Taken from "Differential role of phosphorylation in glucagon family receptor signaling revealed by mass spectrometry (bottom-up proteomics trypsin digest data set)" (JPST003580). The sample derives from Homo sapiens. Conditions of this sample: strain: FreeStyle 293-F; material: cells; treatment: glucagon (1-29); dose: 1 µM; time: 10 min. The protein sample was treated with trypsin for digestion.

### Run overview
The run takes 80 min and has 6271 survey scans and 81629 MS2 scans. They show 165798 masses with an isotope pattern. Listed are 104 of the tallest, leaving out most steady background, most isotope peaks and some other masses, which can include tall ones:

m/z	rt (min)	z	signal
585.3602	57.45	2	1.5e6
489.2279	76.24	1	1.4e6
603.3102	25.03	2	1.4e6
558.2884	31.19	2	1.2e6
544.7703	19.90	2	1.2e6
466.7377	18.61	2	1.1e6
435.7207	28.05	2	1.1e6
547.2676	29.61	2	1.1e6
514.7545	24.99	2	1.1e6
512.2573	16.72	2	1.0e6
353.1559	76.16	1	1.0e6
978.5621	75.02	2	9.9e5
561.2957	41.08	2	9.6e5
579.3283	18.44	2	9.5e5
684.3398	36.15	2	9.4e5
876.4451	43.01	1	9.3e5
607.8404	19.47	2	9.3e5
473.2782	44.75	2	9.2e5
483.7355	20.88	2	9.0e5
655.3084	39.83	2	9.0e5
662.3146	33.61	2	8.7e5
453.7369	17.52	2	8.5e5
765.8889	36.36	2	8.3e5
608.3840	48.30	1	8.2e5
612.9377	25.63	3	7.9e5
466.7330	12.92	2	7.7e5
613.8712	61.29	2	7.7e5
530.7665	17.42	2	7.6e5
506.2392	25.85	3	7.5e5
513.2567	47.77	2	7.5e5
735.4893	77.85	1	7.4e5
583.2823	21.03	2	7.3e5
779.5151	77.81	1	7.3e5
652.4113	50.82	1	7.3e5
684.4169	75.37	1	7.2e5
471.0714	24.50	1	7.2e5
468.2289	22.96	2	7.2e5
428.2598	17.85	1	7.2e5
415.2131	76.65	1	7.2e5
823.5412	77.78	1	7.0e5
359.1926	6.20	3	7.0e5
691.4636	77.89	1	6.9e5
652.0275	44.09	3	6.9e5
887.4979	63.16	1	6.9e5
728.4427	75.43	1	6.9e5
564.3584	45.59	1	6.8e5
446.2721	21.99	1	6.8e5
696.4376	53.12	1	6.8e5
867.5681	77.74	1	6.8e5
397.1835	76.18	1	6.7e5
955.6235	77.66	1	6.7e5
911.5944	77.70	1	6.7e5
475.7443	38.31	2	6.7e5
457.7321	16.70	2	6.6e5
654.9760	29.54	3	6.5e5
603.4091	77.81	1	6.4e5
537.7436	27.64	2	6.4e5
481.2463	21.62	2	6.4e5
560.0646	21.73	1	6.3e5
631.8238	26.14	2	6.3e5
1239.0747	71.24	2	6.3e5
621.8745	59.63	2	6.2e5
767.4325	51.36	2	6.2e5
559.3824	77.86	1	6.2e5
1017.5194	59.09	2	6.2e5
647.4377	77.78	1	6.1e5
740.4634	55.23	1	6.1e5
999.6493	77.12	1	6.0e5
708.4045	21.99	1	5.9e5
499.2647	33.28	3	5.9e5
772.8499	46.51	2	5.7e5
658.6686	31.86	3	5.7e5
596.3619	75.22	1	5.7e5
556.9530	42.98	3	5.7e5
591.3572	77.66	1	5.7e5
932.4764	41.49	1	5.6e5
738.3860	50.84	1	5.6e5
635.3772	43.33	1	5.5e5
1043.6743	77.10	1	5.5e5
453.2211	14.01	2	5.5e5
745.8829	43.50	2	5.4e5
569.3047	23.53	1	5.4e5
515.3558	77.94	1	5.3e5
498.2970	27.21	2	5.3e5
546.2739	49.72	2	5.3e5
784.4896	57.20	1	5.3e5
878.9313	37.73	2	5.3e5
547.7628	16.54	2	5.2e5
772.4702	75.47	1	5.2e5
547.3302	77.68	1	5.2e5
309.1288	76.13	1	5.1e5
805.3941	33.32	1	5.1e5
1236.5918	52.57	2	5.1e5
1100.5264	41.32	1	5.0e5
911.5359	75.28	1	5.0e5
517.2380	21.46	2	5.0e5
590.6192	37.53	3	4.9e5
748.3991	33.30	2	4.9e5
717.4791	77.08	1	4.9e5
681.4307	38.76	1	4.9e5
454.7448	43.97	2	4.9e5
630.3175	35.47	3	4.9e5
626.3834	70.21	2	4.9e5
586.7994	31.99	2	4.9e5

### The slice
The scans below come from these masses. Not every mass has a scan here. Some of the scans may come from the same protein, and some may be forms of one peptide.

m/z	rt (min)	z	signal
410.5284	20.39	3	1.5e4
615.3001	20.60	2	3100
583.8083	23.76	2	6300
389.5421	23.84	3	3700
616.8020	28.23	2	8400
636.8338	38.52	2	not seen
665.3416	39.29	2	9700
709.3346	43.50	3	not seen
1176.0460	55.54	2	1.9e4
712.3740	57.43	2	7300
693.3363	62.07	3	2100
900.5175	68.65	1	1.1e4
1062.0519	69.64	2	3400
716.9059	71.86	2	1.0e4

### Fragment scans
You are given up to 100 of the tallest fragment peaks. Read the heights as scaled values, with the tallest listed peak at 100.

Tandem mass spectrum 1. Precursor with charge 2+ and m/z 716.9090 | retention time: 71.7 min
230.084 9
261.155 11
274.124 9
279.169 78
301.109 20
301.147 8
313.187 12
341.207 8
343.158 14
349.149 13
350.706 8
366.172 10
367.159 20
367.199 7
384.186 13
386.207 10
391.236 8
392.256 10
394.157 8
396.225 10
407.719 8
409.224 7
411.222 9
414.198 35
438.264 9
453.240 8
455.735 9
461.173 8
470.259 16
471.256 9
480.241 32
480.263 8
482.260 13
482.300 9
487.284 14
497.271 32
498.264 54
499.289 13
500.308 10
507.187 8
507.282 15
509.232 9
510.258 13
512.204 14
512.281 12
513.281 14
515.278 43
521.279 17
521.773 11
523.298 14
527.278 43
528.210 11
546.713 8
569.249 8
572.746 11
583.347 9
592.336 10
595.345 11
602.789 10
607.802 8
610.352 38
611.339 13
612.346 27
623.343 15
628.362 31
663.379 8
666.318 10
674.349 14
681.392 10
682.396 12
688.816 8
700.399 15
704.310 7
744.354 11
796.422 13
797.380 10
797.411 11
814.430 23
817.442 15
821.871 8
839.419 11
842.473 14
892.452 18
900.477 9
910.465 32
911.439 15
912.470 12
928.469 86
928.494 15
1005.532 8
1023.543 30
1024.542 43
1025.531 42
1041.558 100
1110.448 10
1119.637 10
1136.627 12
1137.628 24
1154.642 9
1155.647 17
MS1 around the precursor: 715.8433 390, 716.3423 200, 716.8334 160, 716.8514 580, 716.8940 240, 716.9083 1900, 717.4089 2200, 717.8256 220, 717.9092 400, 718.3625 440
Fragment matches:
* 279.169 = y2+ +FL
* 392.256 = y3+ +I
* 301.147 = b3+ +QAT
* 515.278 = b5+ +TI
* 628.362 = b6+ +I
* 814.430 = b8+ +AD
* 928.469 = b9+ +N
* 1041.558 = b10+ +I
* 1154.642 = b11+ +I
* 384.186 = b4-H2O+
* 497.271 = b5-H2O+
* 498.264 = b5-NH3+
* 610.352 = b6-H2O+
* 611.339 = b6-NH3+
* 681.392 = b7-H2O+
* 796.422 = b8-H2O+
* 797.411 = b8-NH3+
* 910.465 = b9-H2O+
* 911.439 = b9-NH3+
* 1023.543 = b10-H2O+
* 1024.542 = b10-NH3+
* 1136.627 = b11-H2O+
* 1137.628 = b11-NH3+
* 487.284 = a5+
* 900.477 = a9+
* 343.158 = internal DNI
* 414.198 = internal IADN
Match: QATTIIADNIIFL
Posterior probability: 99%

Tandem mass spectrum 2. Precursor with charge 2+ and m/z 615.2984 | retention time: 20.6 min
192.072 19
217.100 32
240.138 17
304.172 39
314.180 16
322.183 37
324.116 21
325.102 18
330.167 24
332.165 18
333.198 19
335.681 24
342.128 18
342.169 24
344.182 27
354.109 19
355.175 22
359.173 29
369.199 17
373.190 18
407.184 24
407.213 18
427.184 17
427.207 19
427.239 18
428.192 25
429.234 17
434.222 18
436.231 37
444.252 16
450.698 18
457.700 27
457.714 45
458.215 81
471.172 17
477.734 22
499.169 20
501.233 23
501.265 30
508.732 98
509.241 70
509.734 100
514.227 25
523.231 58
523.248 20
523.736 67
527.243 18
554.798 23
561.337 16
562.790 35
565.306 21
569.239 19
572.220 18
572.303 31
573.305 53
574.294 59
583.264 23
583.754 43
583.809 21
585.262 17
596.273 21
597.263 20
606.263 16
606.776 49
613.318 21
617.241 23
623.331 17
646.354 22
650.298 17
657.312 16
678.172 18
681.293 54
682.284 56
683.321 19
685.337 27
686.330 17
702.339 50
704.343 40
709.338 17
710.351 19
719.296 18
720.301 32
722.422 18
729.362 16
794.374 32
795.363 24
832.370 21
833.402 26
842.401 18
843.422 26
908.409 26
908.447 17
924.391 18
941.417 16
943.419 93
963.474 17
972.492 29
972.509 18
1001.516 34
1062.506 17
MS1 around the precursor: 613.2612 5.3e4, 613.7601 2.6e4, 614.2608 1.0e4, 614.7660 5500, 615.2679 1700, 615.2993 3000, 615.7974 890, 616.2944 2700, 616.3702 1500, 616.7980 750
Fragment matches:
* 434.222 = y3+ +VC[Carbamidomethyl]R
* 681.293 = y5+ +C[Carbamidomethyl]S
* 794.374 = y6+ +I
* 908.409 = y7+ +N
* 523.231 = y8++ +H
* 322.183 = b3+ +AIH
* 436.231 = b4+ +N
* 709.338 = b6+ +IC[Carbamidomethyl]
* 355.175 = b6++
* 514.227 = y8-H2O++
* 304.172 = b3-H2O+
* 606.776 = prec-NH3++
* 523.736 = y8++ isotope
Match: AIHNIC[Carbamidomethyl]SVC[Carbamidomethyl]R
Posterior probability: 90%

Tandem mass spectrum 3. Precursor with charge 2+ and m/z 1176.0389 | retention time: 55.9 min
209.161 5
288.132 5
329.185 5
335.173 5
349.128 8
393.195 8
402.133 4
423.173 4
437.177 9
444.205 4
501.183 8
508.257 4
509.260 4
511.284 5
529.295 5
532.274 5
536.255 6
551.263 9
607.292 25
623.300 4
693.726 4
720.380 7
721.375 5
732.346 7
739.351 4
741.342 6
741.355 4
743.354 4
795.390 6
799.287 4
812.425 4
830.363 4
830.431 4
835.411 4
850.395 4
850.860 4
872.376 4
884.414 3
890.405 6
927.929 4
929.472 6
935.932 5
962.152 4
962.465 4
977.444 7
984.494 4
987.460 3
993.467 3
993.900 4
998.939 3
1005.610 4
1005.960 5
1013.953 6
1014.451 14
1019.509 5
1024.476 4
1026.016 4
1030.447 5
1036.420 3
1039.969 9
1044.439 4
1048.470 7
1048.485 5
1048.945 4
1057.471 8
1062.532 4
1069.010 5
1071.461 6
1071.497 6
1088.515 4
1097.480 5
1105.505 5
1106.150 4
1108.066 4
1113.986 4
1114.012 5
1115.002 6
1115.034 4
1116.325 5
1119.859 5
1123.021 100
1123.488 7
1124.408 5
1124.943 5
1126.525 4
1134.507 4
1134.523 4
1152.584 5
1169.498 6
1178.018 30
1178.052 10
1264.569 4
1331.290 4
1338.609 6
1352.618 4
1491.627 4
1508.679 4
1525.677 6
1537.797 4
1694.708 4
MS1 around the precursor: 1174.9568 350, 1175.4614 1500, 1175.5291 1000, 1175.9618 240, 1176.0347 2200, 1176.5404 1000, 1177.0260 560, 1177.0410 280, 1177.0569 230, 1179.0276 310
Fragment matches:
* 393.195 = y4+
* 551.263 = y6+ +AS
* 437.177 = b3+ +LC[Carbamidomethyl]Y
* 536.255 = b4+ +V
* 607.292 = b5+ +A
* 720.380 = b6+ +L
* 835.411 = b7+ +D
* 508.257 = a4+
Match: LC[Carbamidomethyl]YVALDFEQEMAMVASSSSL
Posterior probability: 65%
Next best: none of these (35%)

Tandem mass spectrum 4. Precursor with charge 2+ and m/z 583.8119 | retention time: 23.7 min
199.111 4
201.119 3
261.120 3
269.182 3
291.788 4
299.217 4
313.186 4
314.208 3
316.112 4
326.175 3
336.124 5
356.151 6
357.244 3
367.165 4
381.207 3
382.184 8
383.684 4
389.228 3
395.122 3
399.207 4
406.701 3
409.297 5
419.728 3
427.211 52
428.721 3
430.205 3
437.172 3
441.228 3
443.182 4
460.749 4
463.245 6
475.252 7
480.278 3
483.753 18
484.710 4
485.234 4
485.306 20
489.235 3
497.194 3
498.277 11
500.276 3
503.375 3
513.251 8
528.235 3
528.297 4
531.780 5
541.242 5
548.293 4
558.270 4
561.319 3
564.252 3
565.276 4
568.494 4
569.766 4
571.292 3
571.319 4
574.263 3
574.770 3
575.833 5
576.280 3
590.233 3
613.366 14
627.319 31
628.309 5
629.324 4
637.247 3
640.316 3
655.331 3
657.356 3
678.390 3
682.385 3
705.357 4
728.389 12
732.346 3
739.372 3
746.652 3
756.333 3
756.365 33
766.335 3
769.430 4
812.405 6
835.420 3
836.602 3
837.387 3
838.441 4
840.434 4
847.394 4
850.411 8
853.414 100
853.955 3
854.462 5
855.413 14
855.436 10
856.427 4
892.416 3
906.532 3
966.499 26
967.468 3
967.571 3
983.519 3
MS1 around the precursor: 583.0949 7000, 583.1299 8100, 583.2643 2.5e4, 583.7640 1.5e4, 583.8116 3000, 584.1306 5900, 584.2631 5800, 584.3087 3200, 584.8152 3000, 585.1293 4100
Fragment matches:
* 399.207 = y3+ +HSR
* 498.277 = y4+ +V
* 627.319 = y5+ +E
* 756.365 = y6+ +E
* 853.414 = y7+ +P
* 427.211 = y7++
* 966.499 = y8+ +L
* 483.753 = y8++
* 314.208 = b3+ +TVL
* 382.184 = y3-NH3+
Match: TVLPEEVHSR
Posterior probability: 99%

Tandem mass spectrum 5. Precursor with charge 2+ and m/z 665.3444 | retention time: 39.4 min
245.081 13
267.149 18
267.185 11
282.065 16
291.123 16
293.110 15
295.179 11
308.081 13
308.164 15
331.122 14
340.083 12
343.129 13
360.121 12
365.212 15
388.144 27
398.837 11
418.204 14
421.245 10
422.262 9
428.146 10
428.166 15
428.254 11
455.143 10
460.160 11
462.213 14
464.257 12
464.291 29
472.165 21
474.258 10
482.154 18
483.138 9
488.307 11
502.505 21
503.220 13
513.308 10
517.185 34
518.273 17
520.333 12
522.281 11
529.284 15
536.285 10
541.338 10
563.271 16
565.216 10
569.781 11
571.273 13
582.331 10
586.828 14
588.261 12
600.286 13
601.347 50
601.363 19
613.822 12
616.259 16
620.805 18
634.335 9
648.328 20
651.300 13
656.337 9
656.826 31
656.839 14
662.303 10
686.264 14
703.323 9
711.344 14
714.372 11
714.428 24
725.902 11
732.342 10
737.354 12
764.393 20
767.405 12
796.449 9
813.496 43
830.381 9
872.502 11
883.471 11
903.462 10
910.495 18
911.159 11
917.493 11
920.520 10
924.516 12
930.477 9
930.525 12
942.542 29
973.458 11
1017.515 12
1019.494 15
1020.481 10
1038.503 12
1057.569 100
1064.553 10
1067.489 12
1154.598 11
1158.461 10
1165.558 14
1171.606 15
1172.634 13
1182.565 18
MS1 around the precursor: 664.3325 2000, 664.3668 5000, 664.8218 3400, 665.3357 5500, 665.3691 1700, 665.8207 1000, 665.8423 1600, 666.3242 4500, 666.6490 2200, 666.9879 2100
Fragment matches:
* 464.291 = y4+
* 601.347 = y5+ +H
* 714.428 = y6+ +I
* 813.496 = y7+ +V
* 942.542 = y8+ +E
* 1057.569 = y9+ +D
* 529.284 = y9++
* 1171.606 = y10+ +N
* 388.144 = b3+ +[Carbamidomethyl]-TND
* 517.185 = b4+ +E
* 616.259 = b5+ +V
* 462.213 = b8++ +IHG
* 924.516 = y8-H2O+
* 1154.598 = y10-NH3+
* 711.344 = b6-H2O+
* 1019.494 = b9-NH3+
* 1165.558 = b10-H2O+
* 588.261 = a5+
* 656.337 = prec-H2O++
* 656.826 = prec-NH3++
* 656.839 = prec-H2O++ isotope
Match: [Carbamidomethyl]-TNDEVIHGIFK
Posterior probability: 90%

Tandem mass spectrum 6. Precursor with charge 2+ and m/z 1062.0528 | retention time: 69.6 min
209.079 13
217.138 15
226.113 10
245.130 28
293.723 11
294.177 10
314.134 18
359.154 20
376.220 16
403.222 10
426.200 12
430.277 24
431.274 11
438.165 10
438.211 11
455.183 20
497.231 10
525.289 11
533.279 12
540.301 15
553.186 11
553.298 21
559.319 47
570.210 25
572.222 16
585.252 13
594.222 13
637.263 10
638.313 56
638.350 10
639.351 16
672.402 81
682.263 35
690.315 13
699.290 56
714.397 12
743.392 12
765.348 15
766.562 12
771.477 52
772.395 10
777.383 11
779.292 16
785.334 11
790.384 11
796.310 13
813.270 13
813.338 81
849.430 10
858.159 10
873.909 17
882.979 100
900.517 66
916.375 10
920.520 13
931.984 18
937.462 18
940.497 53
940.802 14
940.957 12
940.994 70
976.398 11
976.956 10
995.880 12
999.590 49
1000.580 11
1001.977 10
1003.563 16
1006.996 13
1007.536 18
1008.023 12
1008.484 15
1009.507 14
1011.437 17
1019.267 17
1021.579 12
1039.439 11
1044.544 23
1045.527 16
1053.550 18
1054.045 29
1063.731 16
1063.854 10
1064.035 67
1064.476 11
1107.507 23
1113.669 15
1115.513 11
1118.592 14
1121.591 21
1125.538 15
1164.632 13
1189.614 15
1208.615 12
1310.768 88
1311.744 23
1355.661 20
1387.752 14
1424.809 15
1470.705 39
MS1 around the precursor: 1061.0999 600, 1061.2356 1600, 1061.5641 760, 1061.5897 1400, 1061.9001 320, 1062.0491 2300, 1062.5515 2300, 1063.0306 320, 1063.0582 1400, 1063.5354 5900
Fragment matches:
* 430.277 = y4+
* 559.319 = y5+ +E
* 672.402 = y6+ +L
* 771.477 = y7+ +V
* 900.517 = y8+ +E
* 999.590 = y9+ +V
* 1310.768 = y12+ +PTL
* 1424.809 = y13+ +N
* 882.979 = y16++ +PEN
* 940.497 = y17++ +D
* 359.154 = b3+ +[Carbamidomethyl]-SVD
* 585.252 = b5+ +PE
* 699.290 = b6+ +N
* 813.338 = b7+ +N
* 1011.437 = b9+ +PT
* 931.984 = y17-NH3++
* 682.263 = b6-NH3+
* 796.310 = b7-NH3+
* 1053.550 = prec-NH3++
* 540.301 = internal PTLVE
* 940.994 = y17++ isotope
* 1054.045 = prec-NH3++ isotope
Match: [Carbamidomethyl]-SVDPENNPTLVEVLEGVVR
Posterior probability: 65%
Next best: none of these (35%)

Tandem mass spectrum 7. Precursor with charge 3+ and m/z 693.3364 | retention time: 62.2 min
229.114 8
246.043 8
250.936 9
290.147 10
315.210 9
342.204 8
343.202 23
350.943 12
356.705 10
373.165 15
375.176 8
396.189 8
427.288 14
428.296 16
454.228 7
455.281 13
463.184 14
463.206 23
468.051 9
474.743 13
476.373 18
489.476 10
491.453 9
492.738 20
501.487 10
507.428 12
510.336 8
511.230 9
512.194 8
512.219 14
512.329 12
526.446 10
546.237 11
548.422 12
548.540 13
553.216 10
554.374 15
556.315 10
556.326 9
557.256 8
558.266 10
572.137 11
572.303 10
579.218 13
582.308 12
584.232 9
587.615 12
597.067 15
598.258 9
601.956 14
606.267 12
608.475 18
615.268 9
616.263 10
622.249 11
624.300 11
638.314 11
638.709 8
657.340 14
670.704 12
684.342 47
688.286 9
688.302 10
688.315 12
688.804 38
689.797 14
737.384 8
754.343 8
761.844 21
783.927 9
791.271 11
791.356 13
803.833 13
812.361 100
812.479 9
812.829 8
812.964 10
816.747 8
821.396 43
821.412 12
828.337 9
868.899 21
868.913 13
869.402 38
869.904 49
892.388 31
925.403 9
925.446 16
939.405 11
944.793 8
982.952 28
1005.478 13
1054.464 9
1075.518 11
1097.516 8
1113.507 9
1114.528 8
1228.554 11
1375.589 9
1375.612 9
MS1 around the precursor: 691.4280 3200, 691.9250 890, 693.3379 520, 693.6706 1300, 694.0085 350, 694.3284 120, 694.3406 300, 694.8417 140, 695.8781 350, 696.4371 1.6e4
Fragment matches:
* 290.147 = y2+ +DR
* 684.342 = y6+
* 821.396 = y7+ +H
* 492.738 = y8++ +Y
* 1113.507 = y9+ +E
* 557.256 = y9++
* 1228.554 = y10+ +D
* 1375.612 = y11+ +F
* 688.302 = y11++
* 761.844 = y12++ +F
* 812.361 = y13++ +T
* 868.899 = y14++ +I
* 925.446 = y15++ +L
* 982.952 = y16++ +D
* 229.114 = b2+ +LD
* 342.204 = b3+ +L
* 455.281 = b4+ +I
* 556.326 = b5+ +T
* 606.267 = y10-NH3++
* 427.288 = a4+
* 396.189 = internal TFF
* 869.402 = y14++ isotope
* 869.904 = y14++ 2nd isotope
Match: LDLITFFDEYHSGHIDR
Posterior probability: 99%

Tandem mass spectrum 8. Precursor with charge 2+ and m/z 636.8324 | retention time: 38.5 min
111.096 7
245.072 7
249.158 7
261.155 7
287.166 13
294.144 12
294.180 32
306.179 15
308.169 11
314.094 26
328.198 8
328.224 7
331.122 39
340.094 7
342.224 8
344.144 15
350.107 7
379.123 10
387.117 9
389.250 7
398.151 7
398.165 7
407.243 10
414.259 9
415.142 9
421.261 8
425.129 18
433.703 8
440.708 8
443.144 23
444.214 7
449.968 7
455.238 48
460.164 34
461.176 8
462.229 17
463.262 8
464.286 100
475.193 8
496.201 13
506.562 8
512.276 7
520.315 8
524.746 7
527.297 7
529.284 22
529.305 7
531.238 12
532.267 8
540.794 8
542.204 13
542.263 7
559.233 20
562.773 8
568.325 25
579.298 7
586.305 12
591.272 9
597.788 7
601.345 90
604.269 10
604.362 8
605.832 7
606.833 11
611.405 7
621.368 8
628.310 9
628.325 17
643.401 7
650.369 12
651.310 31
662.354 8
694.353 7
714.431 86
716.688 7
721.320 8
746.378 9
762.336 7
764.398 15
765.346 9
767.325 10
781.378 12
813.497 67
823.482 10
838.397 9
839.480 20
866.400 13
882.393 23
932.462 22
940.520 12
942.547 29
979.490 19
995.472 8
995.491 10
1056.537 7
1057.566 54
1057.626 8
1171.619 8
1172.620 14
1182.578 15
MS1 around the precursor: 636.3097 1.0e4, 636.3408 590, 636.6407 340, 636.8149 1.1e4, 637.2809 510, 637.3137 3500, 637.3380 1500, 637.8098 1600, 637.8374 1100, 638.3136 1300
Against scan 5, this peptide measures about 57.02 Da lighter. Shared peaks include that scan's y4+, y5+, y6+, y7+, y8+, y9+, y9++ and y10+. Moved by the same mass, divided by the ion's charge: scan 5's b3+ to 331.122, b4+ to 460.164, b5+ to 559.233, b8++ to 433.703.
Fragment matches:
* 294.180 = y2+ +FK
* 464.286 = y4+ +GI
* 601.345 = y5+ +H
* 714.431 = y6+ +I
* 813.497 = y7+ +V
* 942.547 = y8+ +E
* 1057.566 = y9+ +D
* 529.284 = y9++
* 1171.619 = y10+ +N
* 586.305 = y10++
* 331.122 = b3+ +TND
* 460.164 = b4+ +E
* 559.233 = b5+ +V
* 866.400 = b8+ +IHG
* 433.703 = b8++
* 979.490 = b9+ +I
* 463.262 = y8-NH3++
* 314.094 = b3-NH3+
* 443.144 = b4-NH3+
* 542.204 = b5-NH3+
* 531.238 = a5+
* 628.325 = prec-NH3++
* 308.169 = internal IHG
* 344.144 = internal DEV
* 455.238 = internal HGIF
Match: TNDEVIHGIFK
Posterior probability: 99%

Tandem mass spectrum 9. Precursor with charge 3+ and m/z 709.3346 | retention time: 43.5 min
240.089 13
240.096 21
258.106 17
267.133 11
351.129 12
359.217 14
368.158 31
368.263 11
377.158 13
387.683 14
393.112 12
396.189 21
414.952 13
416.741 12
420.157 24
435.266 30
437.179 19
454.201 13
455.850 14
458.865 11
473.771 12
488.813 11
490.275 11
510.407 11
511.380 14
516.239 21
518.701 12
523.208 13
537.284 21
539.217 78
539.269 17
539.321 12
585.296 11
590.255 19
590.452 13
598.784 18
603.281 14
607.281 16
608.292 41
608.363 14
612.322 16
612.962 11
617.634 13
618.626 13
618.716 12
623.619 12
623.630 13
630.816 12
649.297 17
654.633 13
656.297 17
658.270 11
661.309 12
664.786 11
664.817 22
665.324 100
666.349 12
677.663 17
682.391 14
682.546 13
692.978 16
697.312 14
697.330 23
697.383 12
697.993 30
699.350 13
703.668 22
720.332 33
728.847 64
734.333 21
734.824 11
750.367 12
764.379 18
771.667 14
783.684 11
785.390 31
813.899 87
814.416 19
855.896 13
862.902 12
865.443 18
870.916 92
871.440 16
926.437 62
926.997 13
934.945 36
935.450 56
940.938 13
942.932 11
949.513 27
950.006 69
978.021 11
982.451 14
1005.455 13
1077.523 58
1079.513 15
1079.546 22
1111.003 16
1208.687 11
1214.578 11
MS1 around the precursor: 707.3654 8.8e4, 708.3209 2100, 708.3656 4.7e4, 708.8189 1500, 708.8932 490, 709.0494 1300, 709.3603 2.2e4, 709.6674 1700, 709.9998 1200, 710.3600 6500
Fragment matches:
* 435.266 = y3+ +LFR
* 665.324 = y5+ +DD
* 764.379 = y6+ +V
* 865.443 = y7+ +T
* 1077.523 = y9+ +PD
* 539.269 = y9++
* 1214.578 = y10+ +H
* 664.817 = y11++ +N
* 728.847 = y12++ +Q
* 785.390 = y13++ +L
* 813.899 = y14++ +G
* 870.916 = y15++ +N
* 934.945 = y16++ +Q
* 623.630 = y16+++
* 258.106 = b2+ +EQ
* 598.784 = y10-H2O++
* 656.297 = y11-NH3++
* 720.332 = y12-NH3++
* 926.437 = y16-NH3++
* 240.096 = b2-H2O+
* 368.158 = b3-H2O+
* 539.217 = b5-H2O+
* 516.239 = b9-H2O++
* 703.668 = prec-NH3+++
* 935.450 = y16++ isotope
Match: EQQNGLQNHPDTVDDLFR
Posterior probability: 99%

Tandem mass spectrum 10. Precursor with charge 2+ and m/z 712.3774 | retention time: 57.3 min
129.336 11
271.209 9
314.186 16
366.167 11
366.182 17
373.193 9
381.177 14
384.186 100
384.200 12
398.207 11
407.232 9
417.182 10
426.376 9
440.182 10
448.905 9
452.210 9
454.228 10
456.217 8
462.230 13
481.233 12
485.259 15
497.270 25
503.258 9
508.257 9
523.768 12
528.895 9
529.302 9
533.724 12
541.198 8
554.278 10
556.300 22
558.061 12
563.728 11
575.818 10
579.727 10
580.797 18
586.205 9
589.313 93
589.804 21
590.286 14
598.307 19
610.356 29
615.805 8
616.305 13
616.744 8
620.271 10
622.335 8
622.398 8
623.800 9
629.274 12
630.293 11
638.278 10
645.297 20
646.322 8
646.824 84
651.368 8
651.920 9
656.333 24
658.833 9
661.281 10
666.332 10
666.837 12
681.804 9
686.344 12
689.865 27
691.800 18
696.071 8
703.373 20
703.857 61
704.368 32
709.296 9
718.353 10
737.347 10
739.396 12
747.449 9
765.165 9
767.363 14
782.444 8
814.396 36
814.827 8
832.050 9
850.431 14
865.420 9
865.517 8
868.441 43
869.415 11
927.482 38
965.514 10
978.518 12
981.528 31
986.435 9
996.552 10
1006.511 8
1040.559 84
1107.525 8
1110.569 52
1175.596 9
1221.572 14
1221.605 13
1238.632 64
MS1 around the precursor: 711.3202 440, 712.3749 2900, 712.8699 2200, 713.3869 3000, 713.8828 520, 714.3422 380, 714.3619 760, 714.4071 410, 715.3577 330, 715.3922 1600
Fragment matches: none made
Match: no peptide assigned

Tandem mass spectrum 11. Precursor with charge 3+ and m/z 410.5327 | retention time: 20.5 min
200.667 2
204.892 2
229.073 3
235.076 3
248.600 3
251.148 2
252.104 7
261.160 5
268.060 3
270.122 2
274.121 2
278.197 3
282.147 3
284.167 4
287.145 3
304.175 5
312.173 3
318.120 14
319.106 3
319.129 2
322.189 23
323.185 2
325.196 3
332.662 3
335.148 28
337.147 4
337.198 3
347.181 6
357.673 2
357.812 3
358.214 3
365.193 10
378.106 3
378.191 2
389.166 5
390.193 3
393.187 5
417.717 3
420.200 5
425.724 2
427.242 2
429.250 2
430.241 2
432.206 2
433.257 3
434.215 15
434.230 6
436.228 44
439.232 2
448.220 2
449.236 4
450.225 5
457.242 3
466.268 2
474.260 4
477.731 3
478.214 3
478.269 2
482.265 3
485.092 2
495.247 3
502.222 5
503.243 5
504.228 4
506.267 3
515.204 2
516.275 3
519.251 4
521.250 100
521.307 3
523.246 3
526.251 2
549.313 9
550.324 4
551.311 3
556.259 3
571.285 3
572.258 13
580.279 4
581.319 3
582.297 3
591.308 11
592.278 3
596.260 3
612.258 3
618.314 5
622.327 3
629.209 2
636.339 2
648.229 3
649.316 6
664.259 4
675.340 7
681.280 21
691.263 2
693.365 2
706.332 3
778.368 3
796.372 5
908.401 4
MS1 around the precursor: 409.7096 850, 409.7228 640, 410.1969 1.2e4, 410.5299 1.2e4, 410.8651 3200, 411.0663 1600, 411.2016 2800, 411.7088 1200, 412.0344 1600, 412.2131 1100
The same neutral mass as scan 2, at another charge and at about the same time. Recurring here: scan 2's b3+, b4+, y3+, y5+ and y7+.
Fragment matches:
* 335.148 = y2+ +C[Carbamidomethyl]R
* 434.215 = y3+ +V
* 521.250 = y4+ +S
* 681.280 = y5+ +C[Carbamidomethyl]
* 908.401 = y7+ +NI
* 523.246 = y8++ +H
* 322.189 = b3+ +AIH
* 436.228 = b4+ +N
* 549.313 = b5+ +I
* 796.372 = b7+ +C[Carbamidomethyl]S
* 448.220 = b8++ +V
* 318.120 = y2-NH3+
* 503.243 = y4-H2O+
* 504.228 = y4-NH3+
* 664.259 = y5-NH3+
* 389.166 = y6-NH3++
* 304.175 = b3-H2O+
* 778.368 = b7-H2O+
* 251.148 = internal IH
* 274.121 = internal IC[Carbamidomethyl]
* 365.193 = internal IHN
Match: AIHNIC[Carbamidomethyl]SVC[Carbamidomethyl]R
Posterior probability: 99%

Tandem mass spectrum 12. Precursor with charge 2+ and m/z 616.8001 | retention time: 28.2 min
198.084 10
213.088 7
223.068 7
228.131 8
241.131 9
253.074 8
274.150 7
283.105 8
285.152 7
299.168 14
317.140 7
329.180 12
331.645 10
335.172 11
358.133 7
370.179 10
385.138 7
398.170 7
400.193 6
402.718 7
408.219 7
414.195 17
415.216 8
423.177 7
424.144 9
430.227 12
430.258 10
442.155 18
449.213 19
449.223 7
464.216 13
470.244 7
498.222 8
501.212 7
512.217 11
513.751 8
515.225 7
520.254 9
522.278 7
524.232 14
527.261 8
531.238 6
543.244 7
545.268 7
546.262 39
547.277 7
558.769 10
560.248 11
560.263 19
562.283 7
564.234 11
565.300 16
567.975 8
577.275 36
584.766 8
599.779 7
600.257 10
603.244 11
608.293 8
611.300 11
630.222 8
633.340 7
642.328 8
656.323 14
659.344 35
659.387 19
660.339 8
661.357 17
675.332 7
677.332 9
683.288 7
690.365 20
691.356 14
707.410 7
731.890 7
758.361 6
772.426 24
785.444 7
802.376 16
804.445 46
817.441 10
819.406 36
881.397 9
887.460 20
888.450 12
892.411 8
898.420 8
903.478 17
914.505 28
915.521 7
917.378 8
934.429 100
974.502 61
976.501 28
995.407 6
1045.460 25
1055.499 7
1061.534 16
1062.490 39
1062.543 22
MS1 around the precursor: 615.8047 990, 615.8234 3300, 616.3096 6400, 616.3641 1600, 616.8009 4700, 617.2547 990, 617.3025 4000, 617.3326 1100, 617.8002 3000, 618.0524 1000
Fragment matches: none made
Match: not identified

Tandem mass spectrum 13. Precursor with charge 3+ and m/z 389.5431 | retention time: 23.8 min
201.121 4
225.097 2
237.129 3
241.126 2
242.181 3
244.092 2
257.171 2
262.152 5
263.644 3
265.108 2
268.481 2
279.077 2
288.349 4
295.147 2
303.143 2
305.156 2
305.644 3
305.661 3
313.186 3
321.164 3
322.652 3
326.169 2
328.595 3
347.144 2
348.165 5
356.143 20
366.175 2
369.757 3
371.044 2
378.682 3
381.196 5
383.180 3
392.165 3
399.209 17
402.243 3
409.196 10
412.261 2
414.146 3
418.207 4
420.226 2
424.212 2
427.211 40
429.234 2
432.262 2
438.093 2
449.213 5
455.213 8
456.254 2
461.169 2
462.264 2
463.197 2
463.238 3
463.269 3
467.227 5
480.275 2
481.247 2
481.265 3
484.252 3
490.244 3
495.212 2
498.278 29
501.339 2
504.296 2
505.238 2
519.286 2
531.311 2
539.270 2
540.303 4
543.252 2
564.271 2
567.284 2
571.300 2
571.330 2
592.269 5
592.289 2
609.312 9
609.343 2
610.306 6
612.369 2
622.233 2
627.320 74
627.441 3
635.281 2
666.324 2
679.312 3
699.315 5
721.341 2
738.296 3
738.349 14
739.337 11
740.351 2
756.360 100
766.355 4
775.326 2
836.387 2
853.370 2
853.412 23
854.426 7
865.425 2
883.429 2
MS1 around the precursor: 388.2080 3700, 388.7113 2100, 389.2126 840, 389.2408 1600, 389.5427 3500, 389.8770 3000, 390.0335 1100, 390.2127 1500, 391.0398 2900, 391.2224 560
The same neutral mass as scan 4, at another charge and at about the same time. The peaks in common include that scan's y3+, y4+, y5+, y6+, y7+ and y7++.
Fragment matches:
* 262.152 = y2+ +SR
* 399.209 = y3+ +H
* 498.278 = y4+ +V
* 627.320 = y5+ +E
* 756.360 = y6+ +E
* 378.682 = y6++
* 853.412 = y7+ +P
* 427.211 = y7++
* 201.121 = b2+ +TV
* 540.303 = b5+ +LPE
* 381.196 = y3-H2O+
* 480.275 = y4-H2O+
* 481.247 = y4-NH3+
* 241.126 = y4-NH3++
* 609.312 = y5-H2O+
* 305.156 = y5-H2O++
* 738.349 = y6-H2O+
* 739.337 = y6-NH3+
* 836.387 = y7-NH3+
* 418.207 = y7-H2O++
* 225.097 = internal HS
* 348.165 = internal EVH-H2O
* 356.143 = internal PEE
* 366.175 = internal EVH
* 455.213 = internal PEEV
* 592.269 = internal PEEVH
Match: TVLPEEVHSR
Posterior probability: 99%

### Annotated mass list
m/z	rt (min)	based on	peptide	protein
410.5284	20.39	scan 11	AIHNIC[Carbamidomethyl]SVC[Carbamidomethyl]R	TNPO3
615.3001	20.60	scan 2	AIHNIC[Carbamidomethyl]SVC[Carbamidomethyl]R	TNPO3
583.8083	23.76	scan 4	TVLPEEVHSR	TNPO3
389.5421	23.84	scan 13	TVLPEEVHSR	TNPO3
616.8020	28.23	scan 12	unlabelled	-
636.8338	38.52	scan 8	TNDEVIHGIFK	TNPO3
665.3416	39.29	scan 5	[Carbamidomethyl]-TNDEVIHGIFK	TNPO3
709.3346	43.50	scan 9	EQQNGLQNHPDTVDDLFR	TNPO3
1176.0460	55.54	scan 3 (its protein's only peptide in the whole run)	LC[Carbamidomethyl]YVALDFEQEMAMVASSSSL (uncertain)	POTEJ, if the peptide is right (rests on one peptide)
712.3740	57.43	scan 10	unlabelled	-
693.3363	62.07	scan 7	LDLITFFDEYHSGHIDR	NUP93
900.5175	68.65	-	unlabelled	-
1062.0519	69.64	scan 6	[Carbamidomethyl]-SVDPENNPTLVEVLEGVVR (uncertain)	TNPO3, if the peptide is right
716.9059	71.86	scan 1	QATTIIADNIIFL	SSBP1

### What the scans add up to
- Scans 2, 4, 5, 8, 9, 11 and 13: 4 peptides of Transportin-3 (TNPO3, Q9Y5L0). These scans cover residues 148-157, 356-366, 522-531 and 737-754 of its 923 residues. Scan 6 may belong here too.